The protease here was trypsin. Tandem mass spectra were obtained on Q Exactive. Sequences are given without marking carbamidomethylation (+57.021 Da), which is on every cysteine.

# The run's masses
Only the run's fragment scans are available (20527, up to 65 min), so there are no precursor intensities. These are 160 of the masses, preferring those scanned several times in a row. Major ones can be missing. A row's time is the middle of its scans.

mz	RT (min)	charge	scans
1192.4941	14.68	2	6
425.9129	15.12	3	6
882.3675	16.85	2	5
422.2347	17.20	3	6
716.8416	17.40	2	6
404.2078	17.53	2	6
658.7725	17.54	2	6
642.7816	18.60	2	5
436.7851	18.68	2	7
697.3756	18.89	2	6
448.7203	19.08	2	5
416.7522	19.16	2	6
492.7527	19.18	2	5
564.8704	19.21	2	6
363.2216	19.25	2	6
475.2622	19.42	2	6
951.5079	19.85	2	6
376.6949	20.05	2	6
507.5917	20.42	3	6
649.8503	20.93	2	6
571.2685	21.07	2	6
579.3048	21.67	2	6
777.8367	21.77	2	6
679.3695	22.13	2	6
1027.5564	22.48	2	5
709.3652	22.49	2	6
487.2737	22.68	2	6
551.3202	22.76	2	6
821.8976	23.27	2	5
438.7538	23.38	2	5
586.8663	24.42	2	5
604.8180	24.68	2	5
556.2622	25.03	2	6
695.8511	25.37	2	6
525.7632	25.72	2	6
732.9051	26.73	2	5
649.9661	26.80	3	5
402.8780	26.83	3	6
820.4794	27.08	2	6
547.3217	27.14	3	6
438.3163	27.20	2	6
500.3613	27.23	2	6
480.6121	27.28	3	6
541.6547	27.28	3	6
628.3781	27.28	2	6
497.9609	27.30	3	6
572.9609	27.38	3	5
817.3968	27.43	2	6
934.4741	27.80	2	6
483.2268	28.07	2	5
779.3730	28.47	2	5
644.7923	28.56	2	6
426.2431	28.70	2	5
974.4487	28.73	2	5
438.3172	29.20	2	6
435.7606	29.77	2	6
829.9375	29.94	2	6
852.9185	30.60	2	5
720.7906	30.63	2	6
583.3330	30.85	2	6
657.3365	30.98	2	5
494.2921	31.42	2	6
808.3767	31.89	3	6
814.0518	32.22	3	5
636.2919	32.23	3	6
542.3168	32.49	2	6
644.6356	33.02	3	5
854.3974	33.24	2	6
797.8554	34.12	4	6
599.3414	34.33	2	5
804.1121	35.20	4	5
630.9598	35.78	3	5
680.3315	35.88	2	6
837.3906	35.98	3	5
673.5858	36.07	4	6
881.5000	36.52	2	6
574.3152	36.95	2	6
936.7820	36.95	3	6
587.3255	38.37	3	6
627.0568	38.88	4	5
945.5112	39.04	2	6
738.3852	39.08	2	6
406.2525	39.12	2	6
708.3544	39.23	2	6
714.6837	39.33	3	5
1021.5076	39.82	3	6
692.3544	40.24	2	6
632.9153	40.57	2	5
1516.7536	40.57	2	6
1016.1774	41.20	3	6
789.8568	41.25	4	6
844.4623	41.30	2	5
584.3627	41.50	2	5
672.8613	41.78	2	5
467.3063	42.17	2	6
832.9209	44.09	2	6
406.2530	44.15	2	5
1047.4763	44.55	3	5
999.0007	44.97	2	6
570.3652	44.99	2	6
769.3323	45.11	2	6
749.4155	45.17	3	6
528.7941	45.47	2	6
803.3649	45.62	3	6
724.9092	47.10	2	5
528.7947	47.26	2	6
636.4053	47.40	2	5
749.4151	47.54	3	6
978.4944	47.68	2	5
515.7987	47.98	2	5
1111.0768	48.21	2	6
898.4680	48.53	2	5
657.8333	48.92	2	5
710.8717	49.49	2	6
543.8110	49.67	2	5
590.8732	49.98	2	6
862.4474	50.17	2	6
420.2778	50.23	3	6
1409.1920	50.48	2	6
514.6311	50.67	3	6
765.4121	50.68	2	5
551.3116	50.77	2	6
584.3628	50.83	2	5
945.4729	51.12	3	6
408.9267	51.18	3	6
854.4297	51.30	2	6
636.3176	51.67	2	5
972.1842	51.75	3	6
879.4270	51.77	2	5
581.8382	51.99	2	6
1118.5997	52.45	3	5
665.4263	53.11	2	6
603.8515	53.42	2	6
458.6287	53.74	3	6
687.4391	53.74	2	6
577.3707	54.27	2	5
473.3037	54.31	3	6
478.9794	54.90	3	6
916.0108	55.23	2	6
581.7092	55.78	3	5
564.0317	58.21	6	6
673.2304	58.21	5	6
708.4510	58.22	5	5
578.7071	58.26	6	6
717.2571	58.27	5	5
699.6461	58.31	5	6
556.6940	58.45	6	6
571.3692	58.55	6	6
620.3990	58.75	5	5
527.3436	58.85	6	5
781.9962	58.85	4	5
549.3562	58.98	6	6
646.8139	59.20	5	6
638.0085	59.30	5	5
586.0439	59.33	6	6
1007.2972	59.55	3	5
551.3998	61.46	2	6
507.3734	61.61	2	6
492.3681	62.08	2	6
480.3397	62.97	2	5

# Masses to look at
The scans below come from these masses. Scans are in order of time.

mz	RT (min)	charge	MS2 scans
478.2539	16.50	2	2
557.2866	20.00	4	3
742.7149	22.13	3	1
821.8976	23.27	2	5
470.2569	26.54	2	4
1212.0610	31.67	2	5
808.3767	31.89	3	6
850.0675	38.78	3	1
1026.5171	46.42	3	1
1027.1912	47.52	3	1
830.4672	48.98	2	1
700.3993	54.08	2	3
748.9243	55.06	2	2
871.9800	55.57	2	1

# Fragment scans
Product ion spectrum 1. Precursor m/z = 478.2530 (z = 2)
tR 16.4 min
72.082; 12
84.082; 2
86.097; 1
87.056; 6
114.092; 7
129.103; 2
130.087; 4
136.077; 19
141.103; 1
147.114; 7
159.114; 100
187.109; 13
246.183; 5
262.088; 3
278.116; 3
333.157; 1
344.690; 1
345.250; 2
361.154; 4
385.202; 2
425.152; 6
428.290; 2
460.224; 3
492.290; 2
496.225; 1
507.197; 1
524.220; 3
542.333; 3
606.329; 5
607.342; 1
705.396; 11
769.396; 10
Proposed sequence: SVYNM[Oxidation]VVK
Estimated probability: 0.99
Runners-up: n/a
Annotation: V immonium 72.082, K-NH3 immonium 84.082, N immonium 87.056, y1-H2O 129.103, y1-NH3 130.087, Y immonium 136.077, y1 147.114, a2 159.114, b2 187.109, y2 246.183, internal NM[Oxidation] 262.088, internal YN 278.116, y3 345.250, internal NM[Oxidation]V 361.154, y6²⁺ 385.202, internal YNM[Oxidation] 425.152, y4-CH4SO 428.290, internal NM[Oxidation]VV 460.224, y4 492.290, internal VYNM[Oxidation] 524.220, y5-CH4SO 542.333, y5 606.329, y6-CH4SO 705.396, y6 769.396

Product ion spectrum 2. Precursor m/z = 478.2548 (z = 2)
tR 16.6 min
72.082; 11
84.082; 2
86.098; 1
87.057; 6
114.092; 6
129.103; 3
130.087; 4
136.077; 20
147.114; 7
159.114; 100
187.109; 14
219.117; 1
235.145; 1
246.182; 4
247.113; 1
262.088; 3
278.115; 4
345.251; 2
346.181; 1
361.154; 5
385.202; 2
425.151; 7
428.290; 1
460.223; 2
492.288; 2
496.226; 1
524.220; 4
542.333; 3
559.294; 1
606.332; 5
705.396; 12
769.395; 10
Same precursor as scan 1 and at about the same time. Recurring here: that scan's b2, y1, y2, y3, y4, y5, y6 and y6²⁺.
Proposed sequence: SVYNM[Oxidation]VVK
Estimated probability: 0.99
Runners-up: n/a
Annotation: V immonium 72.082, K-NH3 immonium 84.082, N immonium 87.057, y1-H2O 129.103, y1-NH3 130.087, Y immonium 136.077, y1 147.114, a2 159.114, b2 187.109, internal M[Oxidation]V-CO 219.117, y2 246.182, internal M[Oxidation]V 247.113, internal NM[Oxidation] 262.088, internal YN 278.115, y3 345.251, internal M[Oxidation]VV 346.181, internal NM[Oxidation]V 361.154, y6²⁺ 385.202, internal YNM[Oxidation] 425.151, y4-CH4SO 428.290, internal NM[Oxidation]VV 460.223, y4 492.288, internal VYNM[Oxidation] 524.220, y5-CH4SO 542.333, y5 606.332, y6-CH4SO 705.396, y6 769.395

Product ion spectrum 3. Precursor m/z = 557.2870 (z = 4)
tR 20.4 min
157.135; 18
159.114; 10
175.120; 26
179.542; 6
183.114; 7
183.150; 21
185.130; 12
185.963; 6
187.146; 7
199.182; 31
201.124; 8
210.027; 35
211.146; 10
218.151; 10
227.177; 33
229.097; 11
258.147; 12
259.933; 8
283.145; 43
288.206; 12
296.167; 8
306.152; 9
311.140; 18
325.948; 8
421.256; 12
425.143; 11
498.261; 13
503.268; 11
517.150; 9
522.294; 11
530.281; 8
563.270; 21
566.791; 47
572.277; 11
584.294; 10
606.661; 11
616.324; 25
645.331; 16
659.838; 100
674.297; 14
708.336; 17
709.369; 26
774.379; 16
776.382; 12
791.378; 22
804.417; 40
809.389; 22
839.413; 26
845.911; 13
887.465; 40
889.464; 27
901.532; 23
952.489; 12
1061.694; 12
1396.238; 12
Proposed sequence: ALVHDGDTVSVHRPGFYAER
Estimated probability: 0.99
Runners-up: n/a
Annotation: a2 157.135, y1 175.120, b2 185.130, b4 421.256, internal HDGD 425.143, y8²⁺ 498.261, y9²⁺ 566.791, y10²⁺ 616.324, y11²⁺ 659.838, b7 708.336, y12²⁺ 709.369, b8-H2O 791.378, b8 809.389, y7 839.413, y15²⁺ 845.911

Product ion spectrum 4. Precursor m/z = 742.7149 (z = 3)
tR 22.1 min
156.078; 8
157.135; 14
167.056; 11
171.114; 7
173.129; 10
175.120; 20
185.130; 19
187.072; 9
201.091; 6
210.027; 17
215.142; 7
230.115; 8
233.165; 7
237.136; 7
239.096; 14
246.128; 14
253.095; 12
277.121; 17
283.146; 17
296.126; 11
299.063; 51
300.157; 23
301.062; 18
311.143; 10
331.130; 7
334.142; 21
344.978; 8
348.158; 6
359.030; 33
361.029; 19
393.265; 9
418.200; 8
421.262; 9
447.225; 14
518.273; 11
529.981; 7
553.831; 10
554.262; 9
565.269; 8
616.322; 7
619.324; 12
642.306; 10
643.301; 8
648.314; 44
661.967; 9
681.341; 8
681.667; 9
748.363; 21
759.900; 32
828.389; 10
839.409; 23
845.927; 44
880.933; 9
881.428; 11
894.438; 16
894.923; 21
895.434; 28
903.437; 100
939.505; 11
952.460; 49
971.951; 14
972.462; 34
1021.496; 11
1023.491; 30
The same neutral mass as scan 3, in a different charge state, but 2 min later. The peaks in common include scan 3's b2, b4, y1, y7, y10²⁺ and y15²⁺.
Proposed sequence: ALVHDGDTVSVHRPGFYAER
Estimated probability: 0.90
Runners-up: n/a
Annotation: a2 157.135, y1 175.120, b2 185.130, a4 393.265, b4 421.262, b5-H2O 518.273, y10²⁺ 616.322, y17³⁺ 648.314, y18³⁺ 681.341, y13²⁺ 759.900, y7 839.409, y15²⁺ 845.927, y16-H2O²⁺ 894.438, y16-NH3²⁺ 894.923, y16²⁺ 903.437, y17²⁺ 971.951, y18²⁺ 1021.496
Probably mixed in: GEFEAGFETGGQTR [z=2] - b2 187.072, b3 334.142, y6 619.324, y7 748.363, y8 895.434, y9 952.460, y10 1023.491

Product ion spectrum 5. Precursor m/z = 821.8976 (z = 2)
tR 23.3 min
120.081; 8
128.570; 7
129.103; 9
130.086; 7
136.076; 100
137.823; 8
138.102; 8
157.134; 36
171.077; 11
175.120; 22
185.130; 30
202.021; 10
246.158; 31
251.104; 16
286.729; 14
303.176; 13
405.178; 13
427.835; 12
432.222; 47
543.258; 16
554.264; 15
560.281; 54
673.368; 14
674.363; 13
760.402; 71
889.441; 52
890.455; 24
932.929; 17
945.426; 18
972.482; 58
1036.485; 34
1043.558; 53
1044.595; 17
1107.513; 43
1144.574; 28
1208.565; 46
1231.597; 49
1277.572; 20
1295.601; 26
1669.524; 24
Proposed sequence: ALYSTAM[Oxidation]ESIQGEAR
Estimated probability: 0.99
Runners-up: n/a
Annotation: Y immonium 136.076, a2 157.134, y1 175.120, b2 185.130, y2 246.158, internal YS 251.104, y4 432.222, y5-NH3 543.258, y10²⁺ 554.264, y5 560.281, y6 673.368, y7 760.402, y8 889.441, y9-CH4SO 972.482, y9 1036.485, y10 1107.513, y11-CH4SO 1144.574, y11 1208.565, y12-CH4SO 1231.597, y12-H2O 1277.572, y12 1295.601

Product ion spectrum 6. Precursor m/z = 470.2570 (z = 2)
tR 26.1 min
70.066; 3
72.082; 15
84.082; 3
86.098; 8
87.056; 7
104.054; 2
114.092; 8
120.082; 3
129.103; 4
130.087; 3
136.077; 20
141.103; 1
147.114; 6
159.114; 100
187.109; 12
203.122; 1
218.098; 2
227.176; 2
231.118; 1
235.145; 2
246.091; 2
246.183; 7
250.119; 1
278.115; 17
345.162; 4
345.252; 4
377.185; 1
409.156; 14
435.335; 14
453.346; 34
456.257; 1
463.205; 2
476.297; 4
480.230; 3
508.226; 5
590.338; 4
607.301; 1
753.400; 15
Relative to scan 1, the neutral mass is about 15.99 Da lighter. Shared peaks include scan 1's b2, y1, y2 and y3. Shifted by that mass: scan 1's y4 to 476.297, y5 to 590.338, y6 to 753.400.
Proposed sequence: SVYNMVVK
Estimated probability: 0.99
Runners-up: n/a
Annotation: V immonium 72.082, K-NH3 immonium 84.082, N immonium 87.056, M immonium 104.054, y1-H2O 129.103, y1-NH3 130.087, Y immonium 136.077, y1 147.114, a2 159.114, b2 187.109, internal MV-CO 203.122, internal NM-CO 218.098, internal MV 231.118, internal NM 246.091, y2 246.183, internal YN-CO 250.119, internal YN 278.115, internal NMV 345.162, y3 345.252, internal VYN 377.185, internal YNM 409.156, y4 476.297, internal VYNM 508.226, y5 590.338, y6 753.400

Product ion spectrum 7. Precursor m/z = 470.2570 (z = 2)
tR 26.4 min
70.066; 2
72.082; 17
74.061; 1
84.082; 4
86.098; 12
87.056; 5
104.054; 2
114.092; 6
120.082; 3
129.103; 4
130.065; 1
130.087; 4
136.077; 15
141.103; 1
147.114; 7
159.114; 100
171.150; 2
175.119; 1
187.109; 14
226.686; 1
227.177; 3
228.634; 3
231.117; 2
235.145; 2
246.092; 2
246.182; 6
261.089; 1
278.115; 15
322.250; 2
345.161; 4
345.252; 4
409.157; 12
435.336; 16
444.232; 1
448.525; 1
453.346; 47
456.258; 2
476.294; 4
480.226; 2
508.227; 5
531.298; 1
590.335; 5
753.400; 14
Same precursor as scan 6 and at about the same time. Recurring here: that scan's b2, y1, y2, y3, y4, y5 and y6.
Proposed sequence: SVYNMVVK
Estimated probability: 0.99
Runners-up: n/a
Annotation: V immonium 72.082, K-NH3 immonium 84.082, N immonium 87.056, M immonium 104.054, y1-H2O 129.103, y1-NH3 130.087, Y immonium 136.077, y1 147.114, a2 159.114, b2 187.109, internal MV 231.117, internal NM 246.092, y2 246.182, internal YN 278.115, internal NMV 345.161, y3 345.252, internal YNM 409.157, internal NMVV 444.232, y4 476.294, internal VYNM 508.227, y5 590.335, y6 753.400

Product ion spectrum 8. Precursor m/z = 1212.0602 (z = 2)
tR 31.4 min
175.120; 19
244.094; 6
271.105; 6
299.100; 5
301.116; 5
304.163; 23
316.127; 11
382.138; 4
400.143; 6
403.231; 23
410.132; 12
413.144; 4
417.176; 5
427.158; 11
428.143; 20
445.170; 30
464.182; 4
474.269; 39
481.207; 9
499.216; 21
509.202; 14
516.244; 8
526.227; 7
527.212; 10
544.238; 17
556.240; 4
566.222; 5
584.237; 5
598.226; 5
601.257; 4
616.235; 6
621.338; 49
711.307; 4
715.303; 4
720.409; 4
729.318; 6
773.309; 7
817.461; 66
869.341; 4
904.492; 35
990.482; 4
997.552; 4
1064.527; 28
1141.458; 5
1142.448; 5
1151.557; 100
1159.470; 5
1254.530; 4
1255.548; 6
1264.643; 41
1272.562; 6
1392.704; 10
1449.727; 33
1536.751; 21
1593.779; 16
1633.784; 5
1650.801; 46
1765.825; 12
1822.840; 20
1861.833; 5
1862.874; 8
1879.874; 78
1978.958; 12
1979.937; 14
Proposed sequence: SGGNEVGGDGGSGQISCSPVFAVER
Estimated probability: 0.99
Runners-up: n/a
Annotation: y1 175.120, internal NE 244.094, b4-NH3 299.100, internal GNE 301.116, y2 304.163, b4 316.127, y3 403.231, a5 417.176, b5-H2O 427.158, b5-NH3 428.143, b5 445.170, y4 474.269, a6 516.244, b6-H2O 526.227, b6-NH3 527.212, b6 544.238, b7-NH3 584.237, b7 601.257, y5 621.338, y6 720.409, b9 773.309, y7 817.461, b11-H2O 869.341, y8 904.492, y9 1064.527, b14-H2O 1141.458, b14-NH3 1142.448, y10 1151.557, b14 1159.470, b15-H2O 1254.530, y11 1264.643, b15 1272.562, y12 1392.704, y13 1449.727, y14 1536.751, y15 1593.779, y16-NH3 1633.784, y16 1650.801, y17 1765.825, y18 1822.840, y19 1879.874

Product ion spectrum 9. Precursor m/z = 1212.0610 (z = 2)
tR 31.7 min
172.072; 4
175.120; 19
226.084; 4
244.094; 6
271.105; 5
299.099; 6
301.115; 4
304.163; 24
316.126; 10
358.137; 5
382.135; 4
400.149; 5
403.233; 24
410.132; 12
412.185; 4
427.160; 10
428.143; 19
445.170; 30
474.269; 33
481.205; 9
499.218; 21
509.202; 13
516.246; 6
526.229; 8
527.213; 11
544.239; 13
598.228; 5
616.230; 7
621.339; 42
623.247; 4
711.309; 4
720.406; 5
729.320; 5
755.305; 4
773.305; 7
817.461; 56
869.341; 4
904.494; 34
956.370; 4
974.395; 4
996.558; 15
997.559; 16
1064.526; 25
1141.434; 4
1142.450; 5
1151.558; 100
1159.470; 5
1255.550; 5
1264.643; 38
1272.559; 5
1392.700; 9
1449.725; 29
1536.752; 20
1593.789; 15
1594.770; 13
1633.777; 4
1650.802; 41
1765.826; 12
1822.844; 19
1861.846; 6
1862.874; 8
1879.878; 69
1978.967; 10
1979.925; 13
Same precursor as scan 8 and at about the same time. Shared peaks include scan 8's y12, y13, y14, y15, y16, y17, y18 and y19.
Proposed sequence: SGGNEVGGDGGSGQISCSPVFAVER
Estimated probability: 0.99
Runners-up: n/a
Annotation: internal GN 172.072, y1 175.120, internal NE-H2O 226.084, internal NE 244.094, b4-NH3 299.099, internal GNE 301.115, y2 304.163, b4 316.126, internal GGNE 358.137, y3 403.233, b5-H2O 427.160, b5-NH3 428.143, b5 445.170, y4 474.269, a6 516.246, b6-H2O 526.229, b6-NH3 527.213, b6 544.239, y5 621.339, y6 720.406, b9-H2O 755.305, b9 773.305, y7 817.461, b11-H2O 869.341, y8 904.494, b12-H2O 956.370, b12 974.395, y9 1064.526, b14-NH3 1142.450, y10 1151.558, b14 1159.470, y11 1264.643, b15 1272.559, y12 1392.700, y13 1449.725, y14 1536.752, y15 1593.789, y16-NH3 1633.777, y16 1650.802, y17 1765.826, y18 1822.844, y19-H2O 1861.846, y19 1879.878

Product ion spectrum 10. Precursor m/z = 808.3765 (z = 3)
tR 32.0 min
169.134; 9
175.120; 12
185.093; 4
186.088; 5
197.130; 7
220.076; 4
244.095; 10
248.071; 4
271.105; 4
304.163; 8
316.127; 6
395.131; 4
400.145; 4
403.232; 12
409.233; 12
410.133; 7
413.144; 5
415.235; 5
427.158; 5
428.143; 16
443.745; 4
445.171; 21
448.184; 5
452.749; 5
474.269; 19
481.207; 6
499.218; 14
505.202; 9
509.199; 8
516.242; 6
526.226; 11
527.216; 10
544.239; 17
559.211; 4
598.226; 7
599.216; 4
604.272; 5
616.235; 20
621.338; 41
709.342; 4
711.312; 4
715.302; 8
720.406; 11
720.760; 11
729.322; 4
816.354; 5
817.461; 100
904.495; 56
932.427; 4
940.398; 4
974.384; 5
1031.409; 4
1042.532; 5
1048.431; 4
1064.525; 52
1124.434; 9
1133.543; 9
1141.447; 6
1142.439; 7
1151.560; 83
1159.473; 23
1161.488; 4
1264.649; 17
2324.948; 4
Same neutral mass as scan 9, in a different charge state and at about the same time. The peaks in common include scan 9's y4, y5, y6, y7, y8, y9, y10 and y11.
Proposed sequence: SGGNEVGGDGGSGQISCSPVFAVER
Estimated probability: 0.99
Runners-up: n/a
Annotation: internal PV-CO 169.134, y1 175.120, internal SP 185.093, internal GQ 186.088, internal PV 197.130, internal SC-CO 220.076, internal NE 244.095, internal SC 248.071, y2 304.163, b4 316.127, y3 403.232, y7²⁺ 409.233, internal PVFA 415.235, b5-H2O 427.158, b5-NH3 428.143, y8-H2O²⁺ 443.745, b5 445.171, y8²⁺ 452.749, y4 474.269, a6 516.242, b6-H2O 526.226, b6-NH3 527.216, b6 544.239, y5 621.338, y6 720.406, y7 817.461, y8 904.495, b12 974.384, b13 1031.409, y9 1064.525, y10-H2O 1133.543, b14-H2O 1141.447, b14-NH3 1142.439, y10 1151.560, b14 1159.473, y11 1264.649

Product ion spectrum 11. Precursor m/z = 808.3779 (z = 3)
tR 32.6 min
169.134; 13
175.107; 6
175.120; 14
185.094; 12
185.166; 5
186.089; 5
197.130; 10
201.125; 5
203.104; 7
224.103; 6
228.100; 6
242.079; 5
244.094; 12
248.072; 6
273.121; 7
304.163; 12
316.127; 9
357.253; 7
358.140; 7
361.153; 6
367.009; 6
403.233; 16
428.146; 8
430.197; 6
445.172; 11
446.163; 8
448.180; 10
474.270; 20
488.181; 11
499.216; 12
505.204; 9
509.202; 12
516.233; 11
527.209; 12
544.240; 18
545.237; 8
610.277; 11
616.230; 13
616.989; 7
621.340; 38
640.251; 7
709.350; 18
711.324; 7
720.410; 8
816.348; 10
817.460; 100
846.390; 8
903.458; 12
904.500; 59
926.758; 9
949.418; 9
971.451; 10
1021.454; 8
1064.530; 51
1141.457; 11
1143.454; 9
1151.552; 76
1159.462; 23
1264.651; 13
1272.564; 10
Same precursor as scan 10. The peaks in common include that scan's y4, y5, y6, y7, y8, y9, y10 and y11.
Proposed sequence: SGGNEVGGDGGSGQISCSPVFAVER
Estimated probability: 0.99
Runners-up: n/a
Annotation: internal PV-CO 169.134, y1 175.120, internal SP 185.094, internal GQ 186.089, internal PV 197.130, internal IS 201.125, internal NE 244.094, internal SC 248.072, internal SGQ 273.121, y2 304.163, b4 316.127, internal GGNE 358.140, y3 403.233, b5-NH3 428.146, b5 445.172, y4 474.270, b6-NH3 527.209, b6 544.240, y5 621.340, y6 720.410, y7 817.460, y8 904.500, y9 1064.530, b14-H2O 1141.457, y10 1151.552, b14 1159.462, y11 1264.651, b15 1272.564

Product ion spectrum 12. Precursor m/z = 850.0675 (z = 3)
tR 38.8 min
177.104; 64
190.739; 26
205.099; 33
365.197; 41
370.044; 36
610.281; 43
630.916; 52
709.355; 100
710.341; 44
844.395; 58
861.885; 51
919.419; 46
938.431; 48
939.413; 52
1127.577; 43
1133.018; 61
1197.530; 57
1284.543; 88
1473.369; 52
Proposed sequence: GFSGLNHIMIGHSQMNDVCFQR
Estimated probability: 0.90
Runners-up: n/a
Annotation: a2 177.104, b2 205.099, internal LNH 365.197, y4 610.281, y5 709.355, precursor-NH3³⁺ 844.395, y14²⁺ 861.885, y7 938.431, b11 1127.577, y9 1197.530, y10 1284.543

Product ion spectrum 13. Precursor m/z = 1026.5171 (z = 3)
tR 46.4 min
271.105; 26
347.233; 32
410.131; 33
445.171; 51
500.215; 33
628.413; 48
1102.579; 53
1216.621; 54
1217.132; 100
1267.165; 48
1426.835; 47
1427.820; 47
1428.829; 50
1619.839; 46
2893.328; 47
Proposed sequence: SGGNEVSGEGGSGQISCSPVFAVERPIALSK selected as M+1
Estimated probability: 0.55
Runners-up: n/a
Annotation: y3 347.233, b5 445.171, y6 628.413, y13 1426.835

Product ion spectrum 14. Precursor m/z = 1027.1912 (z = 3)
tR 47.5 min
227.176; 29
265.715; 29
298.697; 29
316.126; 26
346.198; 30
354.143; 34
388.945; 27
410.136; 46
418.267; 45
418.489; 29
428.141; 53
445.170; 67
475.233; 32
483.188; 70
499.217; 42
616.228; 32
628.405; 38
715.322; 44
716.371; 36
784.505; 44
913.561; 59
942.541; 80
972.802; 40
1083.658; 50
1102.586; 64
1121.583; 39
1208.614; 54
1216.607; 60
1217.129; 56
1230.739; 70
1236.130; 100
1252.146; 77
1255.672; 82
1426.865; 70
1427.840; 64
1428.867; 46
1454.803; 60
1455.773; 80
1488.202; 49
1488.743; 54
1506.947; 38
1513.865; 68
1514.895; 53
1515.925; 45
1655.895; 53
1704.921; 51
Proposed sequence: SGGNEVSGEGGSGQISCSPVFAVERPIALSK selected as M+3
Estimated probability: 0.85
Runners-up: n/a
Annotation: b4 316.126, y4 418.267, b5-NH3 428.141, b5 445.170, y6 628.405, y7 784.505, y8 913.561, y10 1083.658, y22-H2O²⁺ 1121.583, y11 1230.739, y13 1426.865, y14 1513.865, y15-H2O 1655.895

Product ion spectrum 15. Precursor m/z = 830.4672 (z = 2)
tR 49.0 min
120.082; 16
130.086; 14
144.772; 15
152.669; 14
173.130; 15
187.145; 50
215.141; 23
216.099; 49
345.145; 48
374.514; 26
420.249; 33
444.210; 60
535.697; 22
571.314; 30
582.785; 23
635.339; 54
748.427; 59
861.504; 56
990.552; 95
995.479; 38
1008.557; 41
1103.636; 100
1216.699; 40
Proposed sequence: VSQEILELLNTTTAK
Estimated probability: 0.99
Runners-up: n/a
Annotation: y1-NH3 130.086, internal SQ 216.099, internal SQE 345.145, y4 420.249, b4 444.210, y6 635.339, y7 748.427, y8 861.504, y9 990.552, b9-NH3 1008.557, y10 1103.636, y11 1216.699

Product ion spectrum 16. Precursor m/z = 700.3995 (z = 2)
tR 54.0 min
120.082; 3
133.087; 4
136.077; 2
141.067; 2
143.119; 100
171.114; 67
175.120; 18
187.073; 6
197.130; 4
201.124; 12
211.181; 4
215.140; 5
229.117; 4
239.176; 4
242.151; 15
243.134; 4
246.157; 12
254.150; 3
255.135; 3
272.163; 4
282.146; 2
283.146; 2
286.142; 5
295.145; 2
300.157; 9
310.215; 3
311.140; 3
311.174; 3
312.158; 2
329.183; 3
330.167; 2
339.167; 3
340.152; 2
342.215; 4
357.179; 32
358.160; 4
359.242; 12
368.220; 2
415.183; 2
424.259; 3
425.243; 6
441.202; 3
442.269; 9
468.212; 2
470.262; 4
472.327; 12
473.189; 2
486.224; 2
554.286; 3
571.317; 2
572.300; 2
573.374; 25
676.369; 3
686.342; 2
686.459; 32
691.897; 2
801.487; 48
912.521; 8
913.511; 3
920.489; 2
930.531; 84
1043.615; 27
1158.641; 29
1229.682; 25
Proposed sequence: GIADIEDLTLLAR
Estimated probability: 0.99
Runners-up: n/a
Annotation: a2 143.119, b2 171.114, y1 175.120, internal AD 187.073, internal LT-H2O 197.130, internal LT 215.140, b3 242.151, internal IE 243.134, y2 246.157, internal IAD 300.157, internal DLT-H2O 312.158, a4 329.183, internal DLT 330.167, b4-H2O 339.167, internal DIE-H2O 340.152, y3-NH3 342.215, b4 357.179, internal DIE 358.160, y3 359.242, a5 442.269, b5 470.262, y4 472.327, internal DIED 473.189, y10-NH3²⁺ 571.317, y5 573.374, y6 686.459, y7 801.487, y8-H2O 912.521, y8-NH3 913.511, y8 930.531, y9 1043.615, y10 1158.641, y11 1229.682

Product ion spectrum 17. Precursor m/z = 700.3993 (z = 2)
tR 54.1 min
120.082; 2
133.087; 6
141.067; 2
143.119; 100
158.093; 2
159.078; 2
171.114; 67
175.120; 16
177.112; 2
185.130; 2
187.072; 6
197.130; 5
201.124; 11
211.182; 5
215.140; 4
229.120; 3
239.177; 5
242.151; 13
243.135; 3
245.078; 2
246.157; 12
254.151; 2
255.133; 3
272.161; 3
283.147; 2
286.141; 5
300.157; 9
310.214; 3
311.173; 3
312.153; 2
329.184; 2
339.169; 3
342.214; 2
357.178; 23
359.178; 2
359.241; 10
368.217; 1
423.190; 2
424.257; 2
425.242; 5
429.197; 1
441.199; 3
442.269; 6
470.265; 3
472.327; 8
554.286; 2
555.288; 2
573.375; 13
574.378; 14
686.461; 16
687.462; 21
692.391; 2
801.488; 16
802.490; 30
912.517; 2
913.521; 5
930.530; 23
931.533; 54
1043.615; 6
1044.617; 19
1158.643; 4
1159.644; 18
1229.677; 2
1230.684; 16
Same precursor as scan 16 and at about the same time. Recurring here: scan 16's y4, y5, y6, y7, y8, y9, y10 and y11.
Proposed sequence: GIADIEDLTLLAR
Estimated probability: 0.99
Runners-up: n/a
Annotation: a2 143.119, y1-NH3 158.093, internal AD-CO 159.078, b2 171.114, y1 175.120, internal IA 185.130, internal AD 187.072, internal LT-H2O 197.130, internal DI-CO 201.124, internal LT 215.140, internal DI 229.120, b3 242.151, internal IE 243.135, internal ED 245.078, y2 246.157, internal IAD 300.157, a4 329.184, b4-H2O 339.169, y3-NH3 342.214, b4 357.178, y3 359.241, internal ADIE 429.197, a5 442.269, b5 470.265, y4 472.327, y5 573.375, y6 686.461, y7 801.488, y8-H2O 912.517, y8 930.530, y9 1043.615, y10 1158.643, y11 1229.677

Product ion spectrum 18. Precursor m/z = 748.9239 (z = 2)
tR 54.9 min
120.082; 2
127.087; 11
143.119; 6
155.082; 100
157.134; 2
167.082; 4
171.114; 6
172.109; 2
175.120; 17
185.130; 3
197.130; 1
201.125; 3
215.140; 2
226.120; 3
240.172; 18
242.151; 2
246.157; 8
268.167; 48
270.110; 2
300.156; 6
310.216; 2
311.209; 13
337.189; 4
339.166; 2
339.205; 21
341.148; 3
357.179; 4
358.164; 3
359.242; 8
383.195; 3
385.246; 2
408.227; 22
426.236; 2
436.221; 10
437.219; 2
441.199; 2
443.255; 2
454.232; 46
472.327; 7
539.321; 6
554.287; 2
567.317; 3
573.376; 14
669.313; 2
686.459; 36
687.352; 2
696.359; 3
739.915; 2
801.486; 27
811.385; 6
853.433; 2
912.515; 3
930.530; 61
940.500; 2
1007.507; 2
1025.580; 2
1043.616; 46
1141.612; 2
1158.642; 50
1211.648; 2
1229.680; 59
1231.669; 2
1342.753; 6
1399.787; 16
Against scan 16, this peptide measures about 97.05 Da heavier. Shared peaks include scan 16's y4, y5, y6, y7, y8, y9, y10 and y11. Shifted by that mass: scan 16's b2 to 268.167 (b3 here), b3 to 339.205 (b4 here), b4 to 454.232 (b5 here), b5 to 567.317 (b6 here).
Proposed sequence: PGIADIEDLTLLAR
Estimated probability: 0.99
Runners-up: n/a
Annotation: a2 127.087, internal GI-CO 143.119, b2 155.082, internal IA-CO 157.134, internal GI 171.114, y1 175.120, internal IA 185.130, internal LT-H2O 197.130, internal LT 215.140, a3 240.172, internal GIA 242.151, y2 246.157, b3 268.167, internal IAD 300.156, a4 311.209, b4 339.205, internal GIAD 357.179, internal DIE 358.164, y3 359.242, a5 426.236, b5-H2O 436.221, internal DLTL 443.255, b5 454.232, y4 472.327, a6 539.321, b6 567.317, y5 573.376, y6 686.459, b7 696.359, precursor-H2O²⁺ 739.915, y7 801.486, b8 811.385, y8-H2O 912.515, y8 930.530, b10-H2O 1007.507, y9 1043.616, y10-NH3 1141.612, y10 1158.642, y11 1229.680, y12 1342.753, y13 1399.787

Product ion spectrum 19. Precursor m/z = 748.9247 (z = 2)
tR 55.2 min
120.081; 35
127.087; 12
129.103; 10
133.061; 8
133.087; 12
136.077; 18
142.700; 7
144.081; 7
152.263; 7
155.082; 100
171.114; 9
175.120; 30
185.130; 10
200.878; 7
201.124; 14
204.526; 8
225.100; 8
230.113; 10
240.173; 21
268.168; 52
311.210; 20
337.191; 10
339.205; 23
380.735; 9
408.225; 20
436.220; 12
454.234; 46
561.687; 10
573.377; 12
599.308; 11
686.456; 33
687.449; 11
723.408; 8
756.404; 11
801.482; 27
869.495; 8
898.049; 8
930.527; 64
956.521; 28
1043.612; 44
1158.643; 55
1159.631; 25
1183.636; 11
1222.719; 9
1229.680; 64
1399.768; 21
The same precursor as scan 18 and at about the same time. Recurring here: that scan's y5, y6, y7, y8, y9, y10, y11 and y13.
Proposed sequence: PGIADIEDLTLLAR
Estimated probability: 0.99
Runners-up: n/a
Annotation: a2 127.087, b2 155.082, internal GI 171.114, y1 175.120, internal IA 185.130, a3 240.173, b3 268.168, a4 311.210, b4 339.205, b5-H2O 436.220, b5 454.234, y5 573.377, y6 686.456, y7 801.482, y8 930.527, y9 1043.612, y10 1158.643, y11 1229.680, y13 1399.768

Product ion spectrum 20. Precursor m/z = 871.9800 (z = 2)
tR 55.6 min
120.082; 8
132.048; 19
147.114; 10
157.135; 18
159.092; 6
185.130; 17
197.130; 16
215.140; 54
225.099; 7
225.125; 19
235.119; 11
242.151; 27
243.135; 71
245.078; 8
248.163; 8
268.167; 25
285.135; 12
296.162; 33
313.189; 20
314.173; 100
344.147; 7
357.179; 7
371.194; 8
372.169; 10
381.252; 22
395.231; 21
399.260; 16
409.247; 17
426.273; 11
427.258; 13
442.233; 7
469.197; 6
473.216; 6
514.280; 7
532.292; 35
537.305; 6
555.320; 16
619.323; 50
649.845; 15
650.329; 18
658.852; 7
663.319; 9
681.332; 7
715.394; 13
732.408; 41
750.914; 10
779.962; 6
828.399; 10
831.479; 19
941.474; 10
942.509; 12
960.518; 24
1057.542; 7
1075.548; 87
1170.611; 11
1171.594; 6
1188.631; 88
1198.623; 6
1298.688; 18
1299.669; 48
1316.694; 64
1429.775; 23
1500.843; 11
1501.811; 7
Proposed sequence: ELAIQIDEVLSHFTK
Estimated probability: 0.99
Runners-up: n/a
Annotation: F immonium 120.082, y1 147.114, internal LA-CO 157.135, internal LA 185.130, a2 215.140, internal SH 225.099, b2-H2O 225.125, internal IQ 242.151, b2 243.135, internal DE 245.078, y2 248.163, internal HF 285.135, b3-H2O 296.162, internal AIQ 313.189, b3 314.173, internal DEV 344.147, internal QID 357.179, internal SHF 372.169, y3 395.231, a4 399.260, b4-H2O 409.247, internal LAIQ 426.273, b4 427.258, internal SHFT 473.216, y4-H2O 514.280, y4 532.292, b5-H2O 537.305, b5 555.320, y5 619.323, y11-H2O²⁺ 649.845, y11²⁺ 658.852, y12²⁺ 715.394, y6 732.408, y13²⁺ 750.914, y7 831.479, y8-H2O 942.509, y8 960.518, y9-H2O 1057.542, y9 1075.548, y10 1188.631, y11-H2O 1298.688, y11-NH3 1299.669, y11 1316.694, y12 1429.775

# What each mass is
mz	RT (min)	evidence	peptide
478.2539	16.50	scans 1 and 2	SVYNM[Oxidation]VVK
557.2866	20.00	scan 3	ALVHDGDTVSVHRPGFYAER
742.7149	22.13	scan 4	ALVHDGDTVSVHRPGFYAER
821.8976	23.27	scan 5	ALYSTAM[Oxidation]ESIQGEAR
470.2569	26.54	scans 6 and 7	SVYNMVVK
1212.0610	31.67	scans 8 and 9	SGGNEVGGDGGSGQISCSPVFAVER
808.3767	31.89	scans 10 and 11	SGGNEVGGDGGSGQISCSPVFAVER
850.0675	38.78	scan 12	GFSGLNHIMIGHSQMNDVCFQR
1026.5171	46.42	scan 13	SGGNEVSGEGGSGQISCSPVFAVERPIALSK selected as M+1 (uncertain)
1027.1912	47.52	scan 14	SGGNEVSGEGGSGQISCSPVFAVERPIALSK selected as M+3
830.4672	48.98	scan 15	VSQEILELLNTTTAK
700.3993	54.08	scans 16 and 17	GIADIEDLTLLAR
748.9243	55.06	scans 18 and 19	PGIADIEDLTLLAR
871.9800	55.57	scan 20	ELAIQIDEVLSHFTK